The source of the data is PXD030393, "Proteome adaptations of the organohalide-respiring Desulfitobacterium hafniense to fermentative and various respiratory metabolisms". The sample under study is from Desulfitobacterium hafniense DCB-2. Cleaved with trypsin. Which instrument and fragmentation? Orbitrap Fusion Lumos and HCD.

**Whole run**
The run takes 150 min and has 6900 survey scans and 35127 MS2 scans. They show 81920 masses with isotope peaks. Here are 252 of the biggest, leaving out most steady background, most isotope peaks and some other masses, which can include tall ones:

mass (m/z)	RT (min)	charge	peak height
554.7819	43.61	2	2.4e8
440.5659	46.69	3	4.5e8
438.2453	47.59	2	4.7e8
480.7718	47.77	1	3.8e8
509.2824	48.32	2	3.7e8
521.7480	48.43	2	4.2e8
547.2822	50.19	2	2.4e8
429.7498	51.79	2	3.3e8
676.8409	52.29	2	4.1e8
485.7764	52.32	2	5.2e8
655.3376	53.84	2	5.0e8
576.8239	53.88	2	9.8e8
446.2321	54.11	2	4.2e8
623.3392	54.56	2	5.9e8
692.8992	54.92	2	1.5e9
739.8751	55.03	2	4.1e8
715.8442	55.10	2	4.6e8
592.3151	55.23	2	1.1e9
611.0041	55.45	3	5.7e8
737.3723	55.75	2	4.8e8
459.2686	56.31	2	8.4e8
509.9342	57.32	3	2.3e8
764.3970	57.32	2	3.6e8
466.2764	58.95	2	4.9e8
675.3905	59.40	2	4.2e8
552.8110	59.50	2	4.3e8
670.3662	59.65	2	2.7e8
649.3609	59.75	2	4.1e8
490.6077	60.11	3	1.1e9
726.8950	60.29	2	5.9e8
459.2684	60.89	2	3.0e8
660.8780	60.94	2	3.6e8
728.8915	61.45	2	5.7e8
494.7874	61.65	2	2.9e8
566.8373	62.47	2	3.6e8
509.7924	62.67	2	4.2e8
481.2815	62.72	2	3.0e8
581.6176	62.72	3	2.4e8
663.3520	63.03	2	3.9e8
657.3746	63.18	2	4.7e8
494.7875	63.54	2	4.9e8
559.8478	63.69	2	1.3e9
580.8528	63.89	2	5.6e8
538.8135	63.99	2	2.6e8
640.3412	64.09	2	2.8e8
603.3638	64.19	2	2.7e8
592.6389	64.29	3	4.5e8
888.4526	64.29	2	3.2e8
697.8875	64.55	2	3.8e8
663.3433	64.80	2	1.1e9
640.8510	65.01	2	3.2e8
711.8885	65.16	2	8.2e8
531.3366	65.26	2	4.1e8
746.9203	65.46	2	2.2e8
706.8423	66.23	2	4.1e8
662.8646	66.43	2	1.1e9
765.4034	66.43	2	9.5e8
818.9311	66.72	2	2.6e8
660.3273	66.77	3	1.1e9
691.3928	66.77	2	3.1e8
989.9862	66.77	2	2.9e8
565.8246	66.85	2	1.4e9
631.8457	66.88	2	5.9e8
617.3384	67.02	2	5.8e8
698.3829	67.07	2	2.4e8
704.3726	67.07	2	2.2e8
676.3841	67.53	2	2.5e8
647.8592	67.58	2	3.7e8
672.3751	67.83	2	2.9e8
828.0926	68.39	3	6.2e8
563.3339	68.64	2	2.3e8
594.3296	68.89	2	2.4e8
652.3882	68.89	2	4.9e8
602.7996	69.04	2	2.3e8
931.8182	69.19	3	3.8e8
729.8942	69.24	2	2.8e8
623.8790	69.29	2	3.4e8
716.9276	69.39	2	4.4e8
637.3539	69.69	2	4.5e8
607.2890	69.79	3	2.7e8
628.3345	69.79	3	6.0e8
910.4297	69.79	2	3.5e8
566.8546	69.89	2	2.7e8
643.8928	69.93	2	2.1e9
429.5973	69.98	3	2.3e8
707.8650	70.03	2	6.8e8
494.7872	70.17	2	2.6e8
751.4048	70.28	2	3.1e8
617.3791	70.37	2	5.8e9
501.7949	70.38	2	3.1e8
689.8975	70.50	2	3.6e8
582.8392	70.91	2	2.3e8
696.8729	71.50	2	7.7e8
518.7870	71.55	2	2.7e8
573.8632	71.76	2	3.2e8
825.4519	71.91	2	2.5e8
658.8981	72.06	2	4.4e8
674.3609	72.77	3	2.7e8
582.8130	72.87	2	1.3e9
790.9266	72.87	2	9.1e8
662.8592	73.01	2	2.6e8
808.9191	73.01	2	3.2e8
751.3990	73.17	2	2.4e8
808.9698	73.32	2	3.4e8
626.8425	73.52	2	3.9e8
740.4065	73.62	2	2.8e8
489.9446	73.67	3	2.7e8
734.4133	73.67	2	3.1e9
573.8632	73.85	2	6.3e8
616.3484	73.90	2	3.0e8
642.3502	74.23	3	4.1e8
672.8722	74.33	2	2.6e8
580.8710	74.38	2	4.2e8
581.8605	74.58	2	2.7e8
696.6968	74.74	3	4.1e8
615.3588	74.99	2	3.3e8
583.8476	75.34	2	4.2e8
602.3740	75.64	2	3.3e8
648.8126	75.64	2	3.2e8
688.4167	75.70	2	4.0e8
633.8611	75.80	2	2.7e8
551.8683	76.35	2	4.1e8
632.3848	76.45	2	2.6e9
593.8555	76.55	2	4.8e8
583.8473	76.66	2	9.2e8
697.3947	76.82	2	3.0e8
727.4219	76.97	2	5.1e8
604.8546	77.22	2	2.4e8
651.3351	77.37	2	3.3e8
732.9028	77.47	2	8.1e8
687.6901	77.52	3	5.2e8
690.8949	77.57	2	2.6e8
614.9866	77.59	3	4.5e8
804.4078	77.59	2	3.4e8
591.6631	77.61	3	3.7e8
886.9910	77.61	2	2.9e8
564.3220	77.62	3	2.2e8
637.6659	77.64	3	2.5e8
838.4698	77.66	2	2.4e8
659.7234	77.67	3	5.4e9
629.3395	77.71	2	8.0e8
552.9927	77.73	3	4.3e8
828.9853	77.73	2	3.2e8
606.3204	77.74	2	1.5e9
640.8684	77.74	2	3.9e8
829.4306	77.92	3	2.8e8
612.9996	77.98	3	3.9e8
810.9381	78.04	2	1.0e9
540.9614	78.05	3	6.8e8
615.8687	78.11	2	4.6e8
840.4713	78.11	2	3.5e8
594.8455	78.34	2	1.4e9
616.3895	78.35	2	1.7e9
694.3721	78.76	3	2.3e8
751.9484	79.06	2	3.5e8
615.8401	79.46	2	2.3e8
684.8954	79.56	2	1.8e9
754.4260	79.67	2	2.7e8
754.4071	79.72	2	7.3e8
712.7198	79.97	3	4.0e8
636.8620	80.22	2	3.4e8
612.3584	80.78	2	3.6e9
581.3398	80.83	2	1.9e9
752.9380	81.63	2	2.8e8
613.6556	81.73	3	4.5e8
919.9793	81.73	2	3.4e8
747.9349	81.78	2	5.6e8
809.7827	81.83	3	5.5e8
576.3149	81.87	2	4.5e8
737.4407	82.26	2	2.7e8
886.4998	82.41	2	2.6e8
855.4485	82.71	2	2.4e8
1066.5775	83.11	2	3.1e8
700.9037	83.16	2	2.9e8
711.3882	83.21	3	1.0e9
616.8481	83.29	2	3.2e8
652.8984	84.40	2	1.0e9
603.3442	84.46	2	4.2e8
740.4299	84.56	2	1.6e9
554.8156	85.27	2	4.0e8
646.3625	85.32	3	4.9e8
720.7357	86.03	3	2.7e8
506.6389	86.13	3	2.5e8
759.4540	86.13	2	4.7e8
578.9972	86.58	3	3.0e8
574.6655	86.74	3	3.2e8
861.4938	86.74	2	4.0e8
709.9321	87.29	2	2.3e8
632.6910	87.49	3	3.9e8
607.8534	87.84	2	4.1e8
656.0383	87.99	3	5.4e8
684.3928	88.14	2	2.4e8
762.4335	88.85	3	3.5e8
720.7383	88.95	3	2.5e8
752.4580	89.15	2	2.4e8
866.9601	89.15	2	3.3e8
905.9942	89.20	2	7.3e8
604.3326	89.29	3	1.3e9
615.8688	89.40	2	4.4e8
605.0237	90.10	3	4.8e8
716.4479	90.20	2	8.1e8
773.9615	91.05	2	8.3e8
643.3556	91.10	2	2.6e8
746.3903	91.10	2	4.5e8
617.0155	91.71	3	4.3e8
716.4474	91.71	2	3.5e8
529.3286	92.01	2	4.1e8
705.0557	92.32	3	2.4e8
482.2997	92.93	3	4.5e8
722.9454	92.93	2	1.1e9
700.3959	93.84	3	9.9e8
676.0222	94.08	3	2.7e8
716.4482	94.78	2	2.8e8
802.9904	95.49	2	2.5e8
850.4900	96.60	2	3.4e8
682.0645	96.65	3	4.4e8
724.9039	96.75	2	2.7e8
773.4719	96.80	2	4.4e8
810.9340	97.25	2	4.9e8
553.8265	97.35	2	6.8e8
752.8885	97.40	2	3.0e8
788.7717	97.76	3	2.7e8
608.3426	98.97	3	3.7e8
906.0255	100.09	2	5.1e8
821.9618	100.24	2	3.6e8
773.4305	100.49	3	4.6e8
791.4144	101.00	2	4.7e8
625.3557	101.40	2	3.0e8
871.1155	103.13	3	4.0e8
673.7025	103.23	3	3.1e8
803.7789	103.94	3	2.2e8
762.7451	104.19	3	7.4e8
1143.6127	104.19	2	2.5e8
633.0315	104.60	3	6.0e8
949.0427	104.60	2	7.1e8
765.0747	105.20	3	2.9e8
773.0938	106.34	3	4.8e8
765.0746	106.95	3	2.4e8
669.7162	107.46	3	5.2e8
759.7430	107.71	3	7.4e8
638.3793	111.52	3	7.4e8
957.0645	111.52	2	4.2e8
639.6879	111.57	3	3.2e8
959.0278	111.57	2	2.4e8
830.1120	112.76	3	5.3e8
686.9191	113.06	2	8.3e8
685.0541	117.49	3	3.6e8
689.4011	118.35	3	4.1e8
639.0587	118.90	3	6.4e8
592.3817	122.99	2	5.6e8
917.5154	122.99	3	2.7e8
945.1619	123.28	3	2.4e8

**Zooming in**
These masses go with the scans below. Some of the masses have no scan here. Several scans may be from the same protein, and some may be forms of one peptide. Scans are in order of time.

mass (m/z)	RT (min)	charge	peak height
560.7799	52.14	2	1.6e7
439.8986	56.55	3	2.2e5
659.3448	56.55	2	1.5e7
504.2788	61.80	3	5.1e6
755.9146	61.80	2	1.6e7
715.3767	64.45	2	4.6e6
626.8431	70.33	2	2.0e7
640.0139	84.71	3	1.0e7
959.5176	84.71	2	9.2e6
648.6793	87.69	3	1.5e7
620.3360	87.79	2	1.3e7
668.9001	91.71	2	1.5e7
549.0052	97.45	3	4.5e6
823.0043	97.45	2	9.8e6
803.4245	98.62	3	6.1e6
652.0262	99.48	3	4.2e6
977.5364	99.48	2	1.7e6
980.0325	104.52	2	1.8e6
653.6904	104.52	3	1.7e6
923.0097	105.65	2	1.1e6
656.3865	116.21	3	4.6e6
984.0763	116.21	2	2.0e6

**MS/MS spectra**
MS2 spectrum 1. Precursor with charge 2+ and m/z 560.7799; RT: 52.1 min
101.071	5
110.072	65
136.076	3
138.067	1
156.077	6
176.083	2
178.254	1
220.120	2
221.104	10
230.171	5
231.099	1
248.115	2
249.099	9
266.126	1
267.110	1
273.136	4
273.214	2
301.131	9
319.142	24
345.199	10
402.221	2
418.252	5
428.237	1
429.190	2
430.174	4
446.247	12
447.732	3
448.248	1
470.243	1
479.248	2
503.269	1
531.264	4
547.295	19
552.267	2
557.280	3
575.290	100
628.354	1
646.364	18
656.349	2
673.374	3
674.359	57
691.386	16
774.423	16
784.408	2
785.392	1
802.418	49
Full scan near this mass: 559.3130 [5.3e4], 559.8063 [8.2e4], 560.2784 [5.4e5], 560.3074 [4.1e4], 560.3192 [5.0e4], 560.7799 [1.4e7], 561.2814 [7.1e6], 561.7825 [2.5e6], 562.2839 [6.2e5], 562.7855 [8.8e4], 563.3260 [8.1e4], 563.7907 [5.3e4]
Assignments: 575.29 -> b3, 110.07 -> imm. H, 674.36 -> b4, 802.42 -> b5, 319.14 -> y2, 547.30 -> a3, 646.36 -> a4, 774.42 -> a5, 446.25 -> b2, 345.20 -> b1, 301.13 -> y2-H2O, 101.07 -> imm. Q, 230.17 -> cleaved tag, 418.25 -> a2, 430.17 -> y3-NH3, 557.28 -> b3-H2O, 136.08 -> imm. Y, 429.19 -> y3-H2O, 656.35 -> b4-H2O, 784.41 -> b5-H2O, 552.27 -> parent-NH3 2+, 428.24 -> b2-H2O, 266.13 -> int(QH), 470.24 -> b6 2+, 231.10 -> int(TE), 785.39 -> b5-NH3
Candidates, best first:
  [TMT6plex]-DTEVQHY - 0.99
Source protein: ABC transporter related (Dhaf_4465, B8FVR6)

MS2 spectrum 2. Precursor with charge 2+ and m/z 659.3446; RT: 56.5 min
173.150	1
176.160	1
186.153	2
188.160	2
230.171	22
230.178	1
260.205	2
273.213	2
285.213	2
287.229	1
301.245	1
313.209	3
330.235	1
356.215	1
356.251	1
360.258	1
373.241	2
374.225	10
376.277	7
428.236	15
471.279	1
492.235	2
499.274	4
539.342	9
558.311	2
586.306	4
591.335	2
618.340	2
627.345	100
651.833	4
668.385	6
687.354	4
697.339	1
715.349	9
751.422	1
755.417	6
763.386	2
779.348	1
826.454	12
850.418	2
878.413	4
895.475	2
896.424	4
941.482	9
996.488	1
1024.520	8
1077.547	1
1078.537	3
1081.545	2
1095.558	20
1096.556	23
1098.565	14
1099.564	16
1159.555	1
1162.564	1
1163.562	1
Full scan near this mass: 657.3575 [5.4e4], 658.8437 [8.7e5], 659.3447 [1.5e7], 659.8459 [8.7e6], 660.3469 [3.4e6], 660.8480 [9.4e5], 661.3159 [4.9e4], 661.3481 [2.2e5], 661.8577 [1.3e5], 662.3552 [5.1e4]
Assignments: 627.35 -> parent-CH4SO 2+, 230.17 -> cleaved tag, 428.24 -> b2-CH4SO, 826.45 -> y5, 539.34 -> y2, 715.35 -> b5-CH4SO, 941.48 -> y6, 376.28 -> y1, 755.42 -> y4, 668.39 -> y3, 878.41 -> b6-CH4SO, 586.31 -> b4-CH4SO, 499.27 -> b3-CH4SO, 492.24 -> b2, 779.35 -> b5
Candidates, best first:
  [TMT6plex]-M[Oxidation]DASEYK[TMT6plex] - 0.90
Source protein: site-specific DNA-methyltransferase (adenine-specific) (Dhaf_3954, B8FSH9)

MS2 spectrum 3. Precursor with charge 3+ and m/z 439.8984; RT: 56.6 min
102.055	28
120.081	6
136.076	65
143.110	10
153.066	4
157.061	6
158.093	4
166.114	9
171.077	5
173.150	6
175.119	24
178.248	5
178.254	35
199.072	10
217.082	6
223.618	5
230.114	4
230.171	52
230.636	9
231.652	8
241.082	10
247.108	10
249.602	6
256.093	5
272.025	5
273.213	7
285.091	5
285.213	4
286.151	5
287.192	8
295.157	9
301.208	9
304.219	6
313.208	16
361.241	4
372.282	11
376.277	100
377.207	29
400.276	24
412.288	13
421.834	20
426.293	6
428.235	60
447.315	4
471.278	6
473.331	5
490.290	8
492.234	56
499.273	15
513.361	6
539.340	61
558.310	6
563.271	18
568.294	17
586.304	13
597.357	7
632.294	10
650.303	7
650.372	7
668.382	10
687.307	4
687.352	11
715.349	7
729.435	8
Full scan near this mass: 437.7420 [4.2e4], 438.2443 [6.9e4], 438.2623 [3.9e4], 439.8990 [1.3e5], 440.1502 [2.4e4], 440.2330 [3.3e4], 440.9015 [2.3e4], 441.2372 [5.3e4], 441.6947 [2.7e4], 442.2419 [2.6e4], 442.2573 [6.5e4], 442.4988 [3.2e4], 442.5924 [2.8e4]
The same neutral mass as scan 2, in a different charge state and at about the same time. Recurring here: scan 2's b2, y1, y2 and y3.
Assignments: 376.28 -> y1, 136.08 -> imm. Y, 539.34 -> y2, 428.24 -> b2-CH4SO, 492.23 -> b2, 230.17 -> cleaved tag, 377.21 -> b1, 102.06 -> imm. E, 563.27 -> b3, 499.27 -> b3-CH4SO, 586.30 -> b4-CH4SO, 668.38 -> y3, 632.29 -> b4-H2O, 715.35 -> b5-CH4SO, 650.37 -> y3-H2O, 650.30 -> b4
Candidates, best first:
  [TMT6plex]-M[Oxidation]DASEYK[TMT6plex] - 0.99
Source protein: site-specific DNA-methyltransferase (adenine-specific) (Dhaf_3954, B8FSH9)

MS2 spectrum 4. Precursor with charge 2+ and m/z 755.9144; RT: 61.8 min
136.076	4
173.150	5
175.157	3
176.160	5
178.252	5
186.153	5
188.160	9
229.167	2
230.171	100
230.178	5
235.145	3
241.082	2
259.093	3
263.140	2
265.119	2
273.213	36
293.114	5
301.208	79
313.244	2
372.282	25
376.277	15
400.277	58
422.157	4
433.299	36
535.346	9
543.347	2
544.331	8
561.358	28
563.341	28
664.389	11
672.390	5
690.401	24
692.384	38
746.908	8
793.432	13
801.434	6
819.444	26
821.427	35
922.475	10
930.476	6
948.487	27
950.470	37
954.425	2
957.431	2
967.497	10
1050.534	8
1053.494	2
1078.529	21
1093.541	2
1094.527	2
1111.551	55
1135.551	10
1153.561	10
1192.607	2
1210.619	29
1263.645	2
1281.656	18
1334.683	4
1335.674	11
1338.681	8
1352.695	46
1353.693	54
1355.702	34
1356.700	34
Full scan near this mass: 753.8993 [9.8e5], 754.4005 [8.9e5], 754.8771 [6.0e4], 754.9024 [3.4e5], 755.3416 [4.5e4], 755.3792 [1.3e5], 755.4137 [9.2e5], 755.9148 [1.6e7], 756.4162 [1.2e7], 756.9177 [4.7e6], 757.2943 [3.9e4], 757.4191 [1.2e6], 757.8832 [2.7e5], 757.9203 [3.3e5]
Assignments: 230.17 -> cleaved tag, 301.21 -> b1, 400.28 -> b2, 1111.55 -> y7, 692.38 -> b4, 950.47 -> b6, 433.30 -> y2, 273.21 -> a1, 821.43 -> b5, 1210.62 -> y8, 561.36 -> y3, 563.34 -> b3, 948.49 -> y6, 819.44 -> y5, 372.28 -> a2, 690.40 -> y4, 1078.53 -> b7, 376.28 -> y1, 793.43 -> a5, 664.39 -> a4, 922.48 -> a6, 1135.55 -> b8, 535.35 -> a3, 544.33 -> y3-NH3, 746.91 -> parent-H2O 2+, 1050.53 -> a7, 930.48 -> y6-H2O, 801.43 -> y5-H2O, 293.11 -> int(YE), 672.39 -> y4-H2O, 136.08 -> imm. Y, 422.16 -> int(YEE), 259.09 -> int(EE), 235.15 -> int(VY-CO), 265.12 -> int(YE-CO), 1094.53 -> y7-NH3, 1192.61 -> y8-H2O, 1093.54 -> y7-H2O, 543.35 -> y3-H2O, 241.08 -> int(EE-H2O), 263.14 -> int(VY)
Candidates, best first:
  [TMT6plex]-AVYEEEQGK[TMT6plex] - 0.99
Source protein: site-specific DNA-methyltransferase (adenine-specific) (Dhaf_3954, B8FSH9)

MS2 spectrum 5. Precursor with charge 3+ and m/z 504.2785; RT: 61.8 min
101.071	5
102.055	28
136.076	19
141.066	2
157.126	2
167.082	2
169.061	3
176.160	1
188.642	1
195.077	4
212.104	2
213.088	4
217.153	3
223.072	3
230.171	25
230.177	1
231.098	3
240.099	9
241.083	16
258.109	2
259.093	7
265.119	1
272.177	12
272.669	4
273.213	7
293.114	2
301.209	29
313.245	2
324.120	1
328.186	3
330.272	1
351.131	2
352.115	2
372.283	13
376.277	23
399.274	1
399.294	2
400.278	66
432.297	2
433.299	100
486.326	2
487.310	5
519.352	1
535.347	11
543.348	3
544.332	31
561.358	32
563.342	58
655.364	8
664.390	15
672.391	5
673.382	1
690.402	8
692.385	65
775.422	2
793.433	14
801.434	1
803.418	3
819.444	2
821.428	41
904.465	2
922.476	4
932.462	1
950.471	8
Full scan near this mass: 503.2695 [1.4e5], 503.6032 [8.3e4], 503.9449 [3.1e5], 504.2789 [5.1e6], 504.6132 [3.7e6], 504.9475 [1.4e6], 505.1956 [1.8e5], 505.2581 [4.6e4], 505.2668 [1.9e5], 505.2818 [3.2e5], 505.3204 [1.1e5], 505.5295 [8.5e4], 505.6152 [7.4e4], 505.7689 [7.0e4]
The same neutral mass as scan 4, at another charge and at about the same time. Recurring here: that scan's b4, b5, b6, y1, y2, y3, y4 and y5.
Assignments: 433.30 -> y2, 400.28 -> b2, 692.39 -> b4, 563.34 -> b3, 821.43 -> b5, 561.36 -> y3, 544.33 -> y3-NH3, 301.21 -> b1, 102.06 -> imm. E, 230.17 -> cleaved tag, 376.28 -> y1, 136.08 -> imm. Y, 241.08 -> int(EE-H2O), 664.39 -> a4, 793.43 -> a5, 372.28 -> a2, 535.35 -> a3, 240.10 -> int(EQ-H2O), 950.47 -> b6, 690.40 -> y4, 273.21 -> a1, 259.09 -> int(EE), 101.07 -> imm. Q, 672.39 -> y4-H2O, 922.48 -> a6, 272.67 -> y3-NH3 2+, 217.15 -> y2 2+, 803.42 -> b5-H2O, 543.35 -> y3-H2O, 231.10 -> int(EE-CO), 293.11 -> int(YE), 258.11 -> int(EQ), 819.44 -> y5, 188.64 -> y1 2+, 801.43 -> y5-H2O, 265.12 -> int(YE-CO), 932.46 -> b6-H2O
Candidates, best first:
  [TMT6plex]-AVYEEEQGK[TMT6plex] - 0.99
Source protein: site-specific DNA-methyltransferase (adenine-specific) (Dhaf_3954, B8FSH9)

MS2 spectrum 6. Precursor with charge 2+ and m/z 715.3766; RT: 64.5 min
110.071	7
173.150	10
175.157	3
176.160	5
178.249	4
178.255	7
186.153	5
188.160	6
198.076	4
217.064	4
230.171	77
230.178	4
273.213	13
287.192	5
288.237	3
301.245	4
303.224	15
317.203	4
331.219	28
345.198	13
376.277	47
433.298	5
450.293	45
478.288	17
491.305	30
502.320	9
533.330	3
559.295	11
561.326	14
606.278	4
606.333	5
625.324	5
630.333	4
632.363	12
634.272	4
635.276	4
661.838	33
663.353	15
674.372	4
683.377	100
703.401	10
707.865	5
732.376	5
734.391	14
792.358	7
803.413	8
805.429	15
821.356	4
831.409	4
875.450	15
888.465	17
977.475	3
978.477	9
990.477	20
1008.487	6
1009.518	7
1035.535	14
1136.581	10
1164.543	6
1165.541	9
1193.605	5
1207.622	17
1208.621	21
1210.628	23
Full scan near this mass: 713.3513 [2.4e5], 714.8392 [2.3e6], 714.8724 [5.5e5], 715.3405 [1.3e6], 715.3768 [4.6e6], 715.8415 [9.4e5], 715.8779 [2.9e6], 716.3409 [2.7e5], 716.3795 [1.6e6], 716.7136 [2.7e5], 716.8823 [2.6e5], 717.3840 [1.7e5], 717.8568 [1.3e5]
Assignments: 683.38 -> parent-CH4SO 2+, 230.17 -> cleaved tag, 376.28 -> y1, 450.29 -> a2, 491.31 -> y2, 331.22 -> b1, 990.48 -> b8-CH4SO, 478.29 -> b2, 888.47 -> y7-CH4SO, 663.35 -> y4, 875.45 -> b7-CH4SO, 303.22 -> a1, 805.43 -> y6, 561.33 -> b3-CH4SO, 734.39 -> y5, 1035.54 -> y8-CH4SO, 632.36 -> b4-CH4SO, 703.40 -> b5-CH4SO, 625.32 -> b3, 606.33 -> y3
Candidates, best first:
  [TMT6plex]-TFM[Oxidation]AAGDDK[TMT6plex] - 0.99
Source protein: TRAP dicarboxylate transporter-DctP subunit (Dhaf_1793, B8FQE9)

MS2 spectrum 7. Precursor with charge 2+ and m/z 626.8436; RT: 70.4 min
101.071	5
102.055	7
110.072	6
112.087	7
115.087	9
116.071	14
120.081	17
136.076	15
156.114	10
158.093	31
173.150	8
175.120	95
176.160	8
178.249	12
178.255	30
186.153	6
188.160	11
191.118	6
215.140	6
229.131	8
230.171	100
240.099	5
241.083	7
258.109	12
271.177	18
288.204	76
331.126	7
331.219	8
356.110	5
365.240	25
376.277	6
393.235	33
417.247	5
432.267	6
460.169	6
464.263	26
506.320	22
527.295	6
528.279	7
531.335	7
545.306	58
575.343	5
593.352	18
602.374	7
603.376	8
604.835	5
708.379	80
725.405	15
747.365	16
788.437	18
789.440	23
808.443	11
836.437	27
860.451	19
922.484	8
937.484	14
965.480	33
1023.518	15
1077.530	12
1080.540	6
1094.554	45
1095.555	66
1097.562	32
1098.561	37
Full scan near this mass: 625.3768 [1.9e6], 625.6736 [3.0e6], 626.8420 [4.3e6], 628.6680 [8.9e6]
Assignments: 230.17 -> cleaved tag, 175.12 -> y1, 708.38 -> b4, 288.20 -> y2, 545.31 -> y4, 393.24 -> b1, 965.48 -> b6, 158.09 -> y1-NH3, 836.44 -> b5, 365.24 -> a1, 506.32 -> b2, 860.45 -> y7, 593.35 -> b3, 271.18 -> y2-NH3, 747.37 -> y6, 136.08 -> imm. Y, 937.48 -> a6, 258.11 -> int(QE), 808.44 -> a5, 528.28 -> y4-NH3, 112.09 -> imm. R-NH3, 331.13 -> int(SDQ), 102.06 -> imm. E, 460.17 -> int(SDQE), 527.30 -> y4-H2O, 575.34 -> b3-H2O, 101.07 -> imm. Q, 240.10 -> int(QE-H2O), 417.25 -> y3
Candidates, best first:
  [TMT6plex]-YLSDQELR - 0.99
Source protein: site-specific DNA-methyltransferase (adenine-specific) (Dhaf_3954, B8FSH9)

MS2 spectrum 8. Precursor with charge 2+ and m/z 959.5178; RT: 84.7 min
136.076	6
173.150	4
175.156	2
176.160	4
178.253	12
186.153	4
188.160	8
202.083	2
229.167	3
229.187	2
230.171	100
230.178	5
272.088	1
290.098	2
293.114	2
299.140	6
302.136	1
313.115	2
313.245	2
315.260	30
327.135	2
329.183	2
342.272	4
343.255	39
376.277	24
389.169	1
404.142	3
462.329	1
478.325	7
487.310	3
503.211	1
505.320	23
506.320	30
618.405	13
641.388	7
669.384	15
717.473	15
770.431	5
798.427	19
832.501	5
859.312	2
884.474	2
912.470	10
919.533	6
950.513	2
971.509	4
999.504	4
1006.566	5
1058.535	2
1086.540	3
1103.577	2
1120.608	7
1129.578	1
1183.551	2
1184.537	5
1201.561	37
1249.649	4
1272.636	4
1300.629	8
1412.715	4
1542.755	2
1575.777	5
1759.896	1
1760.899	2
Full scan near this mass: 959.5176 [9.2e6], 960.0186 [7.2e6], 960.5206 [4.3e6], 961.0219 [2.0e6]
Assignments: 230.17 -> cleaved tag, 343.26 -> b1, 1201.56 -> b8, 506.32 -> b2, 315.26 -> a1, 376.28 -> y1, 505.32 -> y2, 798.43 -> b4, 669.38 -> b3, 717.47 -> y4, 618.41 -> y3, 912.47 -> b5, 1300.63 -> b9, 478.33 -> a2, 641.39 -> a3, 1120.61 -> y8, 919.53 -> y6, 299.14 -> int(YY-CO), 136.08 -> imm. Y, 770.43 -> a4, 832.50 -> y5, 1006.57 -> y7, 1184.54 -> b8-NH3, 1575.78 -> y11, 971.51 -> a6, 1249.65 -> y9, 1412.72 -> y10, 999.50 -> b6, 1272.64 -> a9, 404.14 -> int(NSSD), 487.31 -> y2-H2O, 1086.54 -> b7, 1542.76 -> b11, 1183.55 -> b8-H2O, 327.14 -> int(YY), 293.11 -> int(YE), 1103.58 -> y8-NH3, 290.10 -> int(SSD), 884.47 -> a5, 1058.54 -> a7, 950.51 -> parent-H2O 2+, 202.08 -> int(NS), 389.17 -> int(SSDV), 302.14 -> int(SDV), 272.09 -> int(SSD-H2O)
Candidates, best first:
  [TMT6plex]-IYYENSSDVIEK[TMT6plex] - 0.99
Source protein: ABC transporter related (Dhaf_4465, B8FVR6)

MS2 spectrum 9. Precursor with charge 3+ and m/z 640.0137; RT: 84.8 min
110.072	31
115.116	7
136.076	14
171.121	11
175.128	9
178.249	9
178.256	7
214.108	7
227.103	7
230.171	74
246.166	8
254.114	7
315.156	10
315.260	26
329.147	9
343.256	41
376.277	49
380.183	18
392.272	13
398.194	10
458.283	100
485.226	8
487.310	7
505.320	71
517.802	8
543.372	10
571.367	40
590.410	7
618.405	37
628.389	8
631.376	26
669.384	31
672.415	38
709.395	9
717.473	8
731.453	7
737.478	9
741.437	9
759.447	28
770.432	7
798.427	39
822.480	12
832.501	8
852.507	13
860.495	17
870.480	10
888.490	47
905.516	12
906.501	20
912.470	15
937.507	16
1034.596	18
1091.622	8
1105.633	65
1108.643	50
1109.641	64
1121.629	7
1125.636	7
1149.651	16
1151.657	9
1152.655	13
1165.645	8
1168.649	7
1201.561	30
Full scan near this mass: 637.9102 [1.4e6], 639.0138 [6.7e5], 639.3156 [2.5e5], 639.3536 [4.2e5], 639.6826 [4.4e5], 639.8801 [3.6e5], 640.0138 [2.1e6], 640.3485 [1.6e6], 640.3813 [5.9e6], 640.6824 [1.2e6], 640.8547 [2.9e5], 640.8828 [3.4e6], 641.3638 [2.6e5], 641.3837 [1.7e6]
The same neutral mass as scan 8, at another charge and at about the same time. The peaks in common include that scan's b4, b5, b8, y1, y2, y3, y4 and y5.
Assignments: 230.17 -> cleaved tag, 505.32 -> y2, 376.28 -> y1, 343.26 -> b1, 798.43 -> b4, 618.41 -> y3, 669.38 -> b3, 1201.56 -> b8, 315.26 -> a1, 912.47 -> b5, 136.08 -> imm. Y, 717.47 -> y4, 832.50 -> y5, 487.31 -> y2-H2O, 770.43 -> a4
Candidates, best first:
  [TMT6plex]-IYYENSSDVIEK[TMT6plex] - 0.99
Source protein: ABC transporter related (Dhaf_4465, B8FVR6)

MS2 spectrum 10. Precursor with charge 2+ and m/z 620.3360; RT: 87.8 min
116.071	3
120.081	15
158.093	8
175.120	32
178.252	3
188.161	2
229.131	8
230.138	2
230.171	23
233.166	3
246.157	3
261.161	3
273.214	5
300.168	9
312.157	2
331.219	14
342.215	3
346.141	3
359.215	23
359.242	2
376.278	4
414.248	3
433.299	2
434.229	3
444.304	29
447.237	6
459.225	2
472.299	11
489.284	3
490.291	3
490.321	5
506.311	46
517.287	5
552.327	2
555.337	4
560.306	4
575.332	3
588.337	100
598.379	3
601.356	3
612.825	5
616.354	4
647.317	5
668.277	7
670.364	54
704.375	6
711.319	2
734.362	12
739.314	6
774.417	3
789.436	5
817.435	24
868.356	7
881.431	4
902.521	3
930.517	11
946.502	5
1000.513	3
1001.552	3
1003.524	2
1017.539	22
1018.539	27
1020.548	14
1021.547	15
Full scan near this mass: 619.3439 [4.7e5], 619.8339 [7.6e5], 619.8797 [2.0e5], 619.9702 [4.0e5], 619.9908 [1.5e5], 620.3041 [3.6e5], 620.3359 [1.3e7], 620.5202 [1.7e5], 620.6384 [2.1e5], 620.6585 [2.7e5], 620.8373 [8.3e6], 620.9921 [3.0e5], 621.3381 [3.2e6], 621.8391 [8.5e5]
Assignments: 588.34 -> parent-CH4SO 2+, 670.36 -> b4-CH4SO, 506.31 -> y4, 175.12 -> y1, 444.30 -> a2, 817.44 -> b5-CH4SO, 230.17 -> cleaved tag, 359.22 -> b1, 120.08 -> imm. F, 331.22 -> a1, 734.36 -> b4, 472.30 -> b2, 930.52 -> b6-CH4SO, 158.09 -> y1-NH3, 229.13 -> y2-NH3, 704.38 -> y6-CH4SO, 555.34 -> b3-CH4SO, 881.43 -> b5, 246.16 -> y2, 1001.55 -> b7-CH4SO, 342.22 -> y3-NH3, 489.28 -> y4-NH3, 359.24 -> y3
Candidates, best first:
  [TMT6plex]-EIM[Oxidation]DFLAR - 0.99
Source protein: ABC transporter related (Dhaf_4465, B8FVR6)

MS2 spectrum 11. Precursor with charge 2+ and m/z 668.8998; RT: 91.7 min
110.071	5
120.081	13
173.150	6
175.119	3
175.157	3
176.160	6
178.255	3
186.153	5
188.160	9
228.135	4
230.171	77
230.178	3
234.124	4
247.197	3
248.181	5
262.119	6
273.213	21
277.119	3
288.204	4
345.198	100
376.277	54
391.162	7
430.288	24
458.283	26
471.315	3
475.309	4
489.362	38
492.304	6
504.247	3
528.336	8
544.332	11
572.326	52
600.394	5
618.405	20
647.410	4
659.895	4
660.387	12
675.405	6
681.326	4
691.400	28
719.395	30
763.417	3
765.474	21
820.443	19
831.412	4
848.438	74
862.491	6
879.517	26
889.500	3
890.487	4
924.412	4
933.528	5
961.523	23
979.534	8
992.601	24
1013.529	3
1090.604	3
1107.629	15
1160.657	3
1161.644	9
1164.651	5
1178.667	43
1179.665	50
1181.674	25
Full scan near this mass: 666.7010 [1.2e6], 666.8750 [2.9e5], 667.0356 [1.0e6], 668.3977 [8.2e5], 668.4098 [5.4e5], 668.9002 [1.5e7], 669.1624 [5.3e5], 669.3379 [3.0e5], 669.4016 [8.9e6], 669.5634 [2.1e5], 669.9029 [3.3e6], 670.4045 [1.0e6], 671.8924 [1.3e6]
Assignments: 345.20 -> b1, 230.17 -> cleaved tag, 848.44 -> b5, 376.28 -> y1, 572.33 -> b3, 489.36 -> y2, 719.40 -> b4, 691.40 -> a4, 879.52 -> y5, 458.28 -> b2, 992.60 -> y6, 430.29 -> a2, 961.52 -> b6, 765.47 -> y4, 618.41 -> y3, 820.44 -> a5, 120.08 -> imm. F, 660.39 -> parent-NH3 2+, 544.33 -> a3, 391.16 -> int(NFE), 262.12 -> int(NF), 862.49 -> y5-NH3, 933.53 -> a6, 600.39 -> y3-H2O, 659.90 -> parent-H2O 2+, 228.14 -> int(IN), 234.12 -> int(NF-CO), 831.41 -> b5-NH3, 277.12 -> int(FE), 504.25 -> int(INFE)
Candidates, best first:
  [TMT6plex]-DINFEIK[TMT6plex] - 0.99
Source protein: ABC transporter related (Dhaf_4465, B8FVR6)

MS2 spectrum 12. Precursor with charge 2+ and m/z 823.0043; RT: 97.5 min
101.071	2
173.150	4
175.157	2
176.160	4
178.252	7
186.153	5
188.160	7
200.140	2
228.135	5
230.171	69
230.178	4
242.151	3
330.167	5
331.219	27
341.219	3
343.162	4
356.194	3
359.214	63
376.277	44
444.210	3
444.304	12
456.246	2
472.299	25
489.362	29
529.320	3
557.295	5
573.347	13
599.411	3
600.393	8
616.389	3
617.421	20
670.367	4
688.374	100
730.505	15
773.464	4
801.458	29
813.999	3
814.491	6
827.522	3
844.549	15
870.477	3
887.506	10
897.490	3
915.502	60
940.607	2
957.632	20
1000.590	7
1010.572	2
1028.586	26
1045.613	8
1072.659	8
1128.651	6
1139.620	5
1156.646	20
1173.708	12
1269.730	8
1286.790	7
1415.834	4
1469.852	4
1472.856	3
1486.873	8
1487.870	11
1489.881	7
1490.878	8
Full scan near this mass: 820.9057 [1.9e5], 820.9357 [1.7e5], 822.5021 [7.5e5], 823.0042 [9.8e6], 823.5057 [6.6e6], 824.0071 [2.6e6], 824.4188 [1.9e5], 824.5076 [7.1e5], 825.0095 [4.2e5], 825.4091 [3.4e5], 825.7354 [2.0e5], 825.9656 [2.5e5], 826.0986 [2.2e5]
Assignments: 688.37 -> b4, 230.17 -> cleaved tag, 359.21 -> b1, 915.50 -> b6, 376.28 -> y1, 801.46 -> b5, 489.36 -> y2, 331.22 -> a1, 1028.59 -> b7, 472.30 -> b2, 1156.65 -> b8, 617.42 -> y3, 957.63 -> y6, 730.51 -> y4, 844.55 -> y5, 573.35 -> b3, 444.30 -> a2, 1173.71 -> y8, 887.51 -> a6, 1269.73 -> b9, 600.39 -> y3-NH3, 1072.66 -> y7, 1000.59 -> a7, 1286.79 -> y9, 814.49 -> parent-NH3 2+, 1128.65 -> a8, 228.14 -> int(LN), 1139.62 -> b8-NH3, 330.17 -> int(ITD), 773.46 -> a5, 670.37 -> b4-H2O, 343.16 -> int(DLN), 814.00 -> parent-H2O 2+, 444.21 -> int(TDLN), 356.19 -> int(NLQ), 897.49 -> b6-H2O, 827.52 -> y5-NH3, 242.15 -> int(LQ), 341.22 -> int(LNL), 599.41 -> y3-H2O, 456.25 -> int(DLNL), 200.14 -> int(LN-CO), 940.61 -> y6-NH3, 1010.57 -> b7-H2O, 101.07 -> imm. Q
Candidates, best first:
  [TMT6plex]-EITDLNLQIK[TMT6plex] - 0.99
Source protein: site-specific DNA-methyltransferase (adenine-specific) (Dhaf_3954, B8FSH9)

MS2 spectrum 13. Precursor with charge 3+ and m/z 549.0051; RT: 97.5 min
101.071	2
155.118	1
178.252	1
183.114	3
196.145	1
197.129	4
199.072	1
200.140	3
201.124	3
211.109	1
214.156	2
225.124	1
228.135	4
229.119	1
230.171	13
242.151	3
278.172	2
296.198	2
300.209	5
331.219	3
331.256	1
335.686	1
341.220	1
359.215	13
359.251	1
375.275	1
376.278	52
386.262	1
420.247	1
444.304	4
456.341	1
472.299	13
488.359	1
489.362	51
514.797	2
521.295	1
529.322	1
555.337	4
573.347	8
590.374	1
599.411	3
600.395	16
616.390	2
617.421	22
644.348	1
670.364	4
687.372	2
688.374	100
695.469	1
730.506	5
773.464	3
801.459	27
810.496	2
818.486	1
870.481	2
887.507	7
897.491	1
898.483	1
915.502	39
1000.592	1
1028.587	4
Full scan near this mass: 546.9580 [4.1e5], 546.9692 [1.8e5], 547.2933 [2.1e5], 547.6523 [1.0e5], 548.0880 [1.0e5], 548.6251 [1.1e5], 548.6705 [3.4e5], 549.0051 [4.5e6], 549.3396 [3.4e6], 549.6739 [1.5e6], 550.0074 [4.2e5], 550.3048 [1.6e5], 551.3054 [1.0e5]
The same neutral mass as scan 12, in a different charge state and at about the same time. Shared peaks include scan 12's b4, b5, b6, b7, y1, y2, y3 and y4.
Assignments: 688.37 -> b4, 376.28 -> y1, 489.36 -> y2, 915.50 -> b6, 801.46 -> b5, 617.42 -> y3, 600.40 -> y3-NH3, 472.30 -> b2, 230.17 -> cleaved tag, 359.22 -> b1, 573.35 -> b3, 887.51 -> a6, 730.51 -> y4, 228.14 -> int(LN), 1028.59 -> b7, 555.34 -> b3-H2O, 670.36 -> b4-H2O, 444.30 -> a2, 200.14 -> int(LN-CO), 242.15 -> int(LQ), 201.12 -> int(DL-CO), 773.46 -> a5, 599.41 -> y3-H2O, 331.22 -> a1, 101.07 -> imm. Q, 214.16 -> int(LQ-CO), 898.48 -> b6-NH3, 359.25 -> y1-NH3, 897.49 -> b6-H2O, 1000.59 -> a7, 229.12 -> int(DL), 341.22 -> int(LNL)
Candidates, best first:
  [TMT6plex]-EITDLNLQIK[TMT6plex] - 0.99
Source protein: site-specific DNA-methyltransferase (adenine-specific) (Dhaf_3954, B8FSH9)

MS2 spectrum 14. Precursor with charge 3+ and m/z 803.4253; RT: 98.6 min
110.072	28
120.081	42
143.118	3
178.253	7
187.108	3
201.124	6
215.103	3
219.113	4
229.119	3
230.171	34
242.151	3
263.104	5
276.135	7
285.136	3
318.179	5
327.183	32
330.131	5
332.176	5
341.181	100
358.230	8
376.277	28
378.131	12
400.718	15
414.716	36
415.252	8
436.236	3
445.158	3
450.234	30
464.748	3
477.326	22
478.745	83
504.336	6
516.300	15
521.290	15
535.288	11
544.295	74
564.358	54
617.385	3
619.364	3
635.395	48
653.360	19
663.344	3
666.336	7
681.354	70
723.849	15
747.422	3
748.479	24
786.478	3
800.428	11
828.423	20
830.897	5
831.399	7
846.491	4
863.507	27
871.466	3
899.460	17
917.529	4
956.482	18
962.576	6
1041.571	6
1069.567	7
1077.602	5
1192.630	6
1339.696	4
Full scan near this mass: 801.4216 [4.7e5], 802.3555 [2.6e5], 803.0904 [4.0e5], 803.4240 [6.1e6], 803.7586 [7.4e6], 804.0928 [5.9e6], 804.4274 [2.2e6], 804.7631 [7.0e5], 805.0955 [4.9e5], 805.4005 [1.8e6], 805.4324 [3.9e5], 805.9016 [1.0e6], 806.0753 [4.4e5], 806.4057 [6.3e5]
Assignments: 341.18 -> b4 2+, 478.75 -> b7 2+, 544.30 -> b3, 681.35 -> b4, 564.36 -> y3, 635.40 -> y4, 120.08 -> imm. F, 414.72 -> b5 2+, 230.17 -> cleaved tag, 450.23 -> b6 2+, 110.07 -> imm. H, 376.28 -> y1, 863.51 -> y6, 748.48 -> y5, 477.33 -> y2, 828.42 -> b5, 653.36 -> a4, 956.48 -> b7, 899.46 -> b6, 723.85 -> b11 2+, 516.30 -> a3, 378.13 -> int(FDD), 800.43 -> a5, 535.29 -> b8 2+, 358.23 -> b1, 415.25 -> b2, 666.34 -> b10 2+, 1069.57 -> b8, 276.14 -> int(FAG), 831.40 -> b13 2+ M+1, 962.58 -> y7, 201.12 -> int(DL-CO), 1192.63 -> y9, 1041.57 -> a8, 263.10 -> int(FD), 1077.60 -> y8, 830.90 -> b13 2+, 332.18 -> b4-H2O 2+, 330.13 -> int(DDV), 219.11 -> int(FA), 1339.70 -> y10, 617.39 -> y4-H2O, 663.34 -> b4-H2O, 242.15 -> int(AGL), 187.11 -> int(DV-CO), 871.47 -> a6, 229.12 -> int(DL), 445.16 -> int(DDVD), 215.10 -> int(DV), 285.14 -> int(HF)
Candidates, best first:
  [TMT6plex]-QGEHFAGLFDDVDLASTK[TMT6plex] - 0.99
Source protein: site-specific DNA-methyltransferase (adenine-specific) (Dhaf_3954, B8FSH9)

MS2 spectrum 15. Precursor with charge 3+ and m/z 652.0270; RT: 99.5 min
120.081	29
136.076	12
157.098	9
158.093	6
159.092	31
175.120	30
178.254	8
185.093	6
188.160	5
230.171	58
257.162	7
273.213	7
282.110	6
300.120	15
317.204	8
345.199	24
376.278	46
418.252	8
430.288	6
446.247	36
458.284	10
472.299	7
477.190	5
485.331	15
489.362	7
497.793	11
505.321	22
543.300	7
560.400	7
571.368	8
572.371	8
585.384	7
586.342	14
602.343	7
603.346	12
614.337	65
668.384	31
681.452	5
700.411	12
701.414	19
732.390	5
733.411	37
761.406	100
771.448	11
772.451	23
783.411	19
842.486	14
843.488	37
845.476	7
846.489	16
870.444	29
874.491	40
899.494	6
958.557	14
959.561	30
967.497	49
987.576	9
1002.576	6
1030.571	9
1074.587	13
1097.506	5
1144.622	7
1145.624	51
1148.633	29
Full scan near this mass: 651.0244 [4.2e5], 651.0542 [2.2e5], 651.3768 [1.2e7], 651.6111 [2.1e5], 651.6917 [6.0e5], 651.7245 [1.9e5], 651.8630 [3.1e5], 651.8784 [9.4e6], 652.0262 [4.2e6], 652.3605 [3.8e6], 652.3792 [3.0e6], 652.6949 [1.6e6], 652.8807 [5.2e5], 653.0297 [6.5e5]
Assignments: 761.41 -> b5, 614.34 -> b4, 230.17 -> cleaved tag, 967.50 -> y6, 376.28 -> y1, 874.49 -> b6, 733.41 -> a5, 446.25 -> b2, 668.38 -> y3, 120.08 -> imm. F, 870.44 -> y5, 505.32 -> y2, 783.41 -> y4, 300.12 -> int(PSD), 586.34 -> a4, 136.08 -> imm. Y, 987.58 -> b7, 157.10 -> int(PS-CO), 418.25 -> a2, 317.20 -> b1, 543.30 -> b3, 282.11 -> int(PSD-H2O), 185.09 -> int(PS)
Candidates, best first:
  [TMT6plex]-SEPAFLLPSDYEK[TMT6plex] - 0.99
Source protein: ABC transporter related (Dhaf_4465, B8FVR6)

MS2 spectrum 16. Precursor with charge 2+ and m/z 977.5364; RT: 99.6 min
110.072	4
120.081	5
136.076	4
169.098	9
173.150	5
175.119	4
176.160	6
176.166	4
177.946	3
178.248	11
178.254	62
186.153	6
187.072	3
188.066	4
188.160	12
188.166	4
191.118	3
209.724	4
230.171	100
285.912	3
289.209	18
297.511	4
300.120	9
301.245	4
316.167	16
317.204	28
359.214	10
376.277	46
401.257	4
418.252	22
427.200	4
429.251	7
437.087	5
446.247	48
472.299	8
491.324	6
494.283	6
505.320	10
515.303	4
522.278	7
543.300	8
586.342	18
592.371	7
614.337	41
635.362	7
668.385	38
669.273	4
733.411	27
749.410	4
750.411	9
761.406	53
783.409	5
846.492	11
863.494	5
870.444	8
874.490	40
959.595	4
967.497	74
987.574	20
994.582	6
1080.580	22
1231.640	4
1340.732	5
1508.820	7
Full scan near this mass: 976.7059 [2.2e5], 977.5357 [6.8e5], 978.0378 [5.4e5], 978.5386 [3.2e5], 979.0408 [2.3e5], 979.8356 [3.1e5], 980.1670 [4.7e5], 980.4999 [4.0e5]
Same neutral mass as scan 15, at another charge and at about the same time. The peaks in common include that scan's b6, b7, y1, y2, y3, y4, y5 and y6.
Assignments: 230.17 -> cleaved tag, 967.50 -> y6, 761.41 -> b5, 446.25 -> b2, 376.28 -> y1, 614.34 -> b4, 874.49 -> b6, 668.39 -> y3, 317.20 -> b1, 733.41 -> a5, 418.25 -> a2, 1080.58 -> y7, 987.57 -> b7, 586.34 -> a4, 289.21 -> a1, 316.17 -> int(PAF), 846.49 -> a6, 505.32 -> y2, 300.12 -> int(PSD), 169.10 -> int(PA), 870.44 -> y5, 543.30 -> b3, 429.25 -> int(PAFL), 1508.82 -> y11, 120.08 -> imm. F, 783.41 -> y4, 1340.73 -> y9, 515.30 -> a3, 136.08 -> imm. Y
Candidates, best first:
  [TMT6plex]-SEPAFLLPSDYEK[TMT6plex] - 0.99
Source protein: ABC transporter related (Dhaf_4465, B8FVR6)

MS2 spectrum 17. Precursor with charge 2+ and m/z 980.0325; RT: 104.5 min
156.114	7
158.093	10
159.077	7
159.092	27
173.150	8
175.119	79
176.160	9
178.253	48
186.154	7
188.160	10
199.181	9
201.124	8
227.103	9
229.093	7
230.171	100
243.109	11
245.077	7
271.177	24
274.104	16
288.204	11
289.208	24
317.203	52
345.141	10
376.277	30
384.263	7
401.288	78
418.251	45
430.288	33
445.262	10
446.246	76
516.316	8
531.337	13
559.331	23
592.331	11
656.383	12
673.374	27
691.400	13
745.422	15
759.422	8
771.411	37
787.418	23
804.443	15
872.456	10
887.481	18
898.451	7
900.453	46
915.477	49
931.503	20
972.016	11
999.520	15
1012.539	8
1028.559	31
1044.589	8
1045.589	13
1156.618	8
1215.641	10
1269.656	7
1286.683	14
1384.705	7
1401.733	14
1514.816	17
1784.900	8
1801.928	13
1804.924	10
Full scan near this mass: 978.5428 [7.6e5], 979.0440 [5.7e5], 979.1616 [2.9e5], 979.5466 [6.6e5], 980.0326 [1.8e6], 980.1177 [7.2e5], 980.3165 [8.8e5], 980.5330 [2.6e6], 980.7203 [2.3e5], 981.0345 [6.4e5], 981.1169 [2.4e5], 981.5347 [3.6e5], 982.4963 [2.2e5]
Assignments: 230.17 -> cleaved tag, 175.12 -> y1, 401.29 -> y3, 446.25 -> b2, 317.20 -> b1, 915.48 -> b6, 418.25 -> a2, 1028.56 -> b7, 673.37 -> b4, 159.09 -> imm. W, 271.18 -> y2-NH3, 289.21 -> a1, 787.42 -> b5, 559.33 -> b3, 931.50 -> y8, 887.48 -> a6, 274.10 -> int(SAD), 745.42 -> y7, 1286.68 -> y11, 531.34 -> a3, 288.20 -> y2, 243.11 -> int(NQ), 158.09 -> y1-NH3, 345.14 -> int(ASAD), 516.32 -> y4, 1044.59 -> y9, 759.42 -> a5, 898.45 -> b6-NH3, 159.08 -> int(AS), 384.26 -> y3-NH3, 1269.66 -> y11-NH3, 229.09 -> int(NN)
Candidates, best first:
  [TMT6plex]-SELNNQLWASADILR - 0.99
Source protein: site-specific DNA-methyltransferase (adenine-specific) (Dhaf_3954, B8FSH9)

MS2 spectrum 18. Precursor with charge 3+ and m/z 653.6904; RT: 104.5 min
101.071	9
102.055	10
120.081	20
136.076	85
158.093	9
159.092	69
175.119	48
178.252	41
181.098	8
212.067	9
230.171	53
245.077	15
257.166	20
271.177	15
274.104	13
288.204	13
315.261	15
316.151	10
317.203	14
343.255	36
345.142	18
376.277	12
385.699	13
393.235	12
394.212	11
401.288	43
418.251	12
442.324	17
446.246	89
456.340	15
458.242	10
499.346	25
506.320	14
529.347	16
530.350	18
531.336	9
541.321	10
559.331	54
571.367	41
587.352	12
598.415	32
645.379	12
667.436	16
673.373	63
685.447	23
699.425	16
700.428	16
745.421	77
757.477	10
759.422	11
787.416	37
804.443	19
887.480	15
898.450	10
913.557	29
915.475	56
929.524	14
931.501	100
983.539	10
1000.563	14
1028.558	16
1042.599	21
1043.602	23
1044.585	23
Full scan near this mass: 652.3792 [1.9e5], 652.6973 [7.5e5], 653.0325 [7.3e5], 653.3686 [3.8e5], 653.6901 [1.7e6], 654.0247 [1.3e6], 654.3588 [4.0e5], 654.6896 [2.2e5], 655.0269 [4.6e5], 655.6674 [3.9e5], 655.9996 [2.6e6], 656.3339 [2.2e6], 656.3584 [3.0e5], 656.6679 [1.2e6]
Same neutral mass as scan 17, in a different charge state and at about the same time. Shared peaks include that scan's b6, b7, y1, y2, y3, y7, y8 and y9.
Assignments: 931.50 -> y8, 446.25 -> b2, 745.42 -> y7, 159.09 -> imm. W, 673.37 -> b4, 915.48 -> b6, 559.33 -> b3, 230.17 -> cleaved tag, 175.12 -> y1, 401.29 -> y3, 787.42 -> b5, 1044.59 -> y9, 345.14 -> int(ASAD), 1028.56 -> b7, 271.18 -> y2-NH3, 887.48 -> a6, 317.20 -> b1, 1000.56 -> a7, 274.10 -> int(SAD), 288.20 -> y2, 645.38 -> a4, 587.35 -> y5, 418.25 -> a2, 759.42 -> a5, 541.32 -> b3-H2O, 458.24 -> int(LWAS), 898.45 -> b6-NH3, 102.06 -> imm. E, 158.09 -> y1-NH3, 101.07 -> imm. Q, 531.34 -> a3
Candidates, best first:
  [TMT6plex]-SELNNQLWASADILR - 0.99
Source protein: site-specific DNA-methyltransferase (adenine-specific) (Dhaf_3954, B8FSH9)

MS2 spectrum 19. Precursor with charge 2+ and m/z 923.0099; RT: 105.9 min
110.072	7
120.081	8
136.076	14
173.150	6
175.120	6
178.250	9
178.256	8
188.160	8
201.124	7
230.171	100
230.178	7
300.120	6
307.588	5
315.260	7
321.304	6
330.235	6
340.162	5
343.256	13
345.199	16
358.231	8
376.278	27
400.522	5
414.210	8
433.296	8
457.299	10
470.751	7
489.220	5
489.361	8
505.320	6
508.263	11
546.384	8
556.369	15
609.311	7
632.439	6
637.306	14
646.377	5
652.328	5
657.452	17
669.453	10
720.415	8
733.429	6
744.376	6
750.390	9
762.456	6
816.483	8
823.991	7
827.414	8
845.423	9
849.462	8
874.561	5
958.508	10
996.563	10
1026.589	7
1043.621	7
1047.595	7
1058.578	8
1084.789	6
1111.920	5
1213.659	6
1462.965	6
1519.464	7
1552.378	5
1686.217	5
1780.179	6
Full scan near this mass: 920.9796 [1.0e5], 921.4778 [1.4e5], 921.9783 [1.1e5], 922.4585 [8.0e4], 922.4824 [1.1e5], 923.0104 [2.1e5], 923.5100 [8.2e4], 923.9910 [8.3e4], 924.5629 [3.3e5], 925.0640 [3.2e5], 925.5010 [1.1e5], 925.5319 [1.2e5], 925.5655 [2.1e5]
Assignments: 230.17 -> cleaved tag, 376.28 -> y1, 637.31 -> b3, 136.08 -> imm. Y, 508.26 -> b2, 996.56 -> y7, 750.39 -> b4, 849.46 -> b5, 120.08 -> imm. F, 433.30 -> y2, 546.38 -> y3, 609.31 -> a3, 762.46 -> y5
Candidates, best first:
  [TMT6plex]-YDEIVSFSELGK[TMT6plex] - 0.98
Source protein: ABC transporter related (Dhaf_4465, B8FVR6)

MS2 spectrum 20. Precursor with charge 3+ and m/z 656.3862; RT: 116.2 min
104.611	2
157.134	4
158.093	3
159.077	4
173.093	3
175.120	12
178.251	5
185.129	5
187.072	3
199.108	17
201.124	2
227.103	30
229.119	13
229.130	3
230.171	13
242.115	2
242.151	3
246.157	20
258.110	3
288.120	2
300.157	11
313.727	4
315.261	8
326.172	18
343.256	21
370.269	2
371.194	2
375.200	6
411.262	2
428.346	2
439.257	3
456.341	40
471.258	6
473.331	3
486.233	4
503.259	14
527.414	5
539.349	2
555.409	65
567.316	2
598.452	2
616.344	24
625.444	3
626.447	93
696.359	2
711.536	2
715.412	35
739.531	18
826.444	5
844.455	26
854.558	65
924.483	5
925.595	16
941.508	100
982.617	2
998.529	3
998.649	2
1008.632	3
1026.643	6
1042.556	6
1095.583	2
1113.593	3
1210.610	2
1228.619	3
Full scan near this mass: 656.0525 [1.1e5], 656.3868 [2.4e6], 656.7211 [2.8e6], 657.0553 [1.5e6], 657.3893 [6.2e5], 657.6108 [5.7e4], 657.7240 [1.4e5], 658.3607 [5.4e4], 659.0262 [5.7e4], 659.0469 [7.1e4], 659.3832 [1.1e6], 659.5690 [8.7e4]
Assignments: 941.51 -> y8, 626.45 -> b4, 854.56 -> b6, 555.41 -> b3, 456.34 -> b2, 715.41 -> y6, 227.10 -> int(PE), 844.46 -> y7, 616.34 -> y5, 343.26 -> b1, 246.16 -> y2, 326.17 -> int(PEV), 739.53 -> b5, 199.11 -> int(TP), 925.60 -> b7, 503.26 -> y4, 230.17 -> cleaved tag, 229.12 -> int(LD), 175.12 -> y1, 300.16 -> int(ALD), 315.26 -> a1, 471.26 -> y8 2+, 1026.64 -> b8, 1042.56 -> y9, 375.20 -> y3, 924.48 -> y8-NH3, 527.41 -> a3, 185.13 -> int(AL), 826.44 -> y7-H2O, 157.13 -> int(AL-CO), 159.08 -> int(DA-CO), 486.23 -> y4-NH3, 242.15 -> int(LQ), 158.09 -> y1-NH3, 173.09 -> int(AT), 1113.59 -> y10, 439.26 -> int(PEVL), 229.13 -> y2-NH3, 187.07 -> int(DA), 258.11 -> int(QE), 1008.63 -> b8-H2O, 1228.62 -> y11, 1210.61 -> y11-H2O, 696.36 -> int(PEVLQE), 428.35 -> a2, 598.45 -> a4, 1095.58 -> y10-H2O, 288.12 -> int(DAT), 567.32 -> int(PEVLQ), 711.54 -> a5, 201.12 -> int(LD-CO), 371.19 -> int(LQE), 998.65 -> a8
Candidates, best first:
  [TMT6plex]-ILVALDATPEVLQEAR - 0.99
Source protein: GTP cyclohydrolase 1 type 2 homolog (Dhaf_4214, B8FTX9)

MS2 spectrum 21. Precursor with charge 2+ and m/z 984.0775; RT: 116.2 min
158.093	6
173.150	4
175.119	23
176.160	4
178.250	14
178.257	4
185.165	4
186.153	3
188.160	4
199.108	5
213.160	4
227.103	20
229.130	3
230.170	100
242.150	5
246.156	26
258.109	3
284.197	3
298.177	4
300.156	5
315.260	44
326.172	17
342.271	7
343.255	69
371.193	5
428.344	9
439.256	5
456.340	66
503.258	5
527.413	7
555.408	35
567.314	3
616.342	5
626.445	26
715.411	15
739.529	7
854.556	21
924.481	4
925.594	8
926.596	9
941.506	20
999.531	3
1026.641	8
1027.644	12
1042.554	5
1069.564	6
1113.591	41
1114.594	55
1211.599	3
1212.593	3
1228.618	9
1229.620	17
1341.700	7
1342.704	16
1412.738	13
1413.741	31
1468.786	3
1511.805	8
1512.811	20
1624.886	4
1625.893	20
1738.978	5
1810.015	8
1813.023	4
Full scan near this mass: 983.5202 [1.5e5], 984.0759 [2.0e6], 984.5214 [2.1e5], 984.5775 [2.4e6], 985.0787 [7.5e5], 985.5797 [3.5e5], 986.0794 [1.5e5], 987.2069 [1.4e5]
The same neutral mass as scan 20, at another charge and at about the same time. The peaks in common include that scan's y2, y4, y5, y6, y8, y9, y10 and y11.
Assignments: 230.17 -> cleaved tag, 343.26 -> b1, 456.34 -> b2, 1114.59 -> y10 M+1, 315.26 -> a1, 1113.59 -> y10, 555.41 -> b3, 246.16 -> y2, 626.45 -> b4, 175.12 -> y1, 854.56 -> b6, 227.10 -> int(PE), 941.51 -> y8, 326.17 -> int(PEV), 715.41 -> y6, 1412.74 -> y13, 926.60 -> b7 M+1, 428.34 -> a2, 1228.62 -> y11, 1026.64 -> b8, 1511.81 -> y14, 925.59 -> b7, 739.53 -> b5, 527.41 -> a3, 1341.70 -> y12, 158.09 -> y1-NH3, 1042.55 -> y9, 439.26 -> int(PEVL), 300.16 -> int(ALD), 503.26 -> y4, 199.11 -> int(TP), 242.15 -> int(LQ), 371.19 -> int(LQE), 616.34 -> y5, 1624.89 -> y15, 924.48 -> y8-NH3, 213.16 -> int(LV), 185.17 -> int(LV-CO), 229.13 -> y2-NH3, 1212.59 -> y11-NH3 M+1, 258.11 -> int(QE), 567.31 -> int(PEVLQ), 1211.60 -> y11-NH3, 284.20 -> int(LVA)
Candidates, best first:
  [TMT6plex]-ILVALDATPEVLQEAR - 0.99
Source protein: GTP cyclohydrolase 1 type 2 homolog (Dhaf_4214, B8FTX9)

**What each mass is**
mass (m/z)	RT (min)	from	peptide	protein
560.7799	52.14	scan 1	[TMT6plex]-DTEVQHY	ABC transporter related (B8FVR6)
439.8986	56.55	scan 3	[TMT6plex]-M[Oxidation]DASEYK[TMT6plex]	site-specific DNA-methyltransferase (adenine-specific) (B8FSH9)
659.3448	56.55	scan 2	[TMT6plex]-M[Oxidation]DASEYK[TMT6plex]	site-specific DNA-methyltransferase (adenine-specific) (B8FSH9)
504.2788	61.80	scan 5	[TMT6plex]-AVYEEEQGK[TMT6plex]	site-specific DNA-methyltransferase (adenine-specific) (B8FSH9)
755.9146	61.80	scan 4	[TMT6plex]-AVYEEEQGK[TMT6plex]	site-specific DNA-methyltransferase (adenine-specific) (B8FSH9)
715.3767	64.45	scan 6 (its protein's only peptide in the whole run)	[TMT6plex]-TFM[Oxidation]AAGDDK[TMT6plex]	TRAP dicarboxylate transporter-DctP subunit (B8FQE9) (rests on one peptide)
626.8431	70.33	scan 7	[TMT6plex]-YLSDQELR	site-specific DNA-methyltransferase (adenine-specific) (B8FSH9)
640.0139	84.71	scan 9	[TMT6plex]-IYYENSSDVIEK[TMT6plex]	ABC transporter related (B8FVR6)
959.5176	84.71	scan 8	[TMT6plex]-IYYENSSDVIEK[TMT6plex]	ABC transporter related (B8FVR6)
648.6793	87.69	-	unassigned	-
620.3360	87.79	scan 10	[TMT6plex]-EIM[Oxidation]DFLAR	ABC transporter related (B8FVR6)
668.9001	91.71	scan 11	[TMT6plex]-DINFEIK[TMT6plex]	ABC transporter related (B8FVR6)
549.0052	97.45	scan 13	[TMT6plex]-EITDLNLQIK[TMT6plex]	site-specific DNA-methyltransferase (adenine-specific) (B8FSH9)
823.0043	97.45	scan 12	[TMT6plex]-EITDLNLQIK[TMT6plex]	site-specific DNA-methyltransferase (adenine-specific) (B8FSH9)
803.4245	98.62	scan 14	[TMT6plex]-QGEHFAGLFDDVDLASTK[TMT6plex]	site-specific DNA-methyltransferase (adenine-specific) (B8FSH9)
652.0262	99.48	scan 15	[TMT6plex]-SEPAFLLPSDYEK[TMT6plex]	ABC transporter related (B8FVR6)
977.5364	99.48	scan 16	[TMT6plex]-SEPAFLLPSDYEK[TMT6plex]	ABC transporter related (B8FVR6)
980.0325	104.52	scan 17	[TMT6plex]-SELNNQLWASADILR	site-specific DNA-methyltransferase (adenine-specific) (B8FSH9)
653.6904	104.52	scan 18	[TMT6plex]-SELNNQLWASADILR	site-specific DNA-methyltransferase (adenine-specific) (B8FSH9)
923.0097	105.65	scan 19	[TMT6plex]-YDEIVSFSELGK[TMT6plex]	ABC transporter related (B8FVR6)
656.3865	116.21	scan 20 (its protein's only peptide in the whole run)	[TMT6plex]-ILVALDATPEVLQEAR	GTP cyclohydrolase 1 type 2 homolog (B8FTX9) (rests on one peptide)
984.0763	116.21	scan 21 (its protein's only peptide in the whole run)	[TMT6plex]-ILVALDATPEVLQEAR	GTP cyclohydrolase 1 type 2 homolog (B8FTX9) (rests on one peptide)

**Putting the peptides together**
- Scans 1, 8, 9, 10, 11, 15, 16 and 19: 6 peptides of ABC transporter related (Dhaf_4465, B8FVR6). These scans cover residues 49-55, 132-143, 407-419, 516-527, 601-608 and 643-649 of its 649 residues.
- Scans 2, 3, 4, 5, 7, 12, 13, 14, 17 and 18: 6 peptides of site-specific DNA-methyltransferase (adenine-specific) (Dhaf_3954, B8FSH9). These scans cover residues 2-16, 19-25, 36-52, 122-139 and 485-494 of its 525 residues.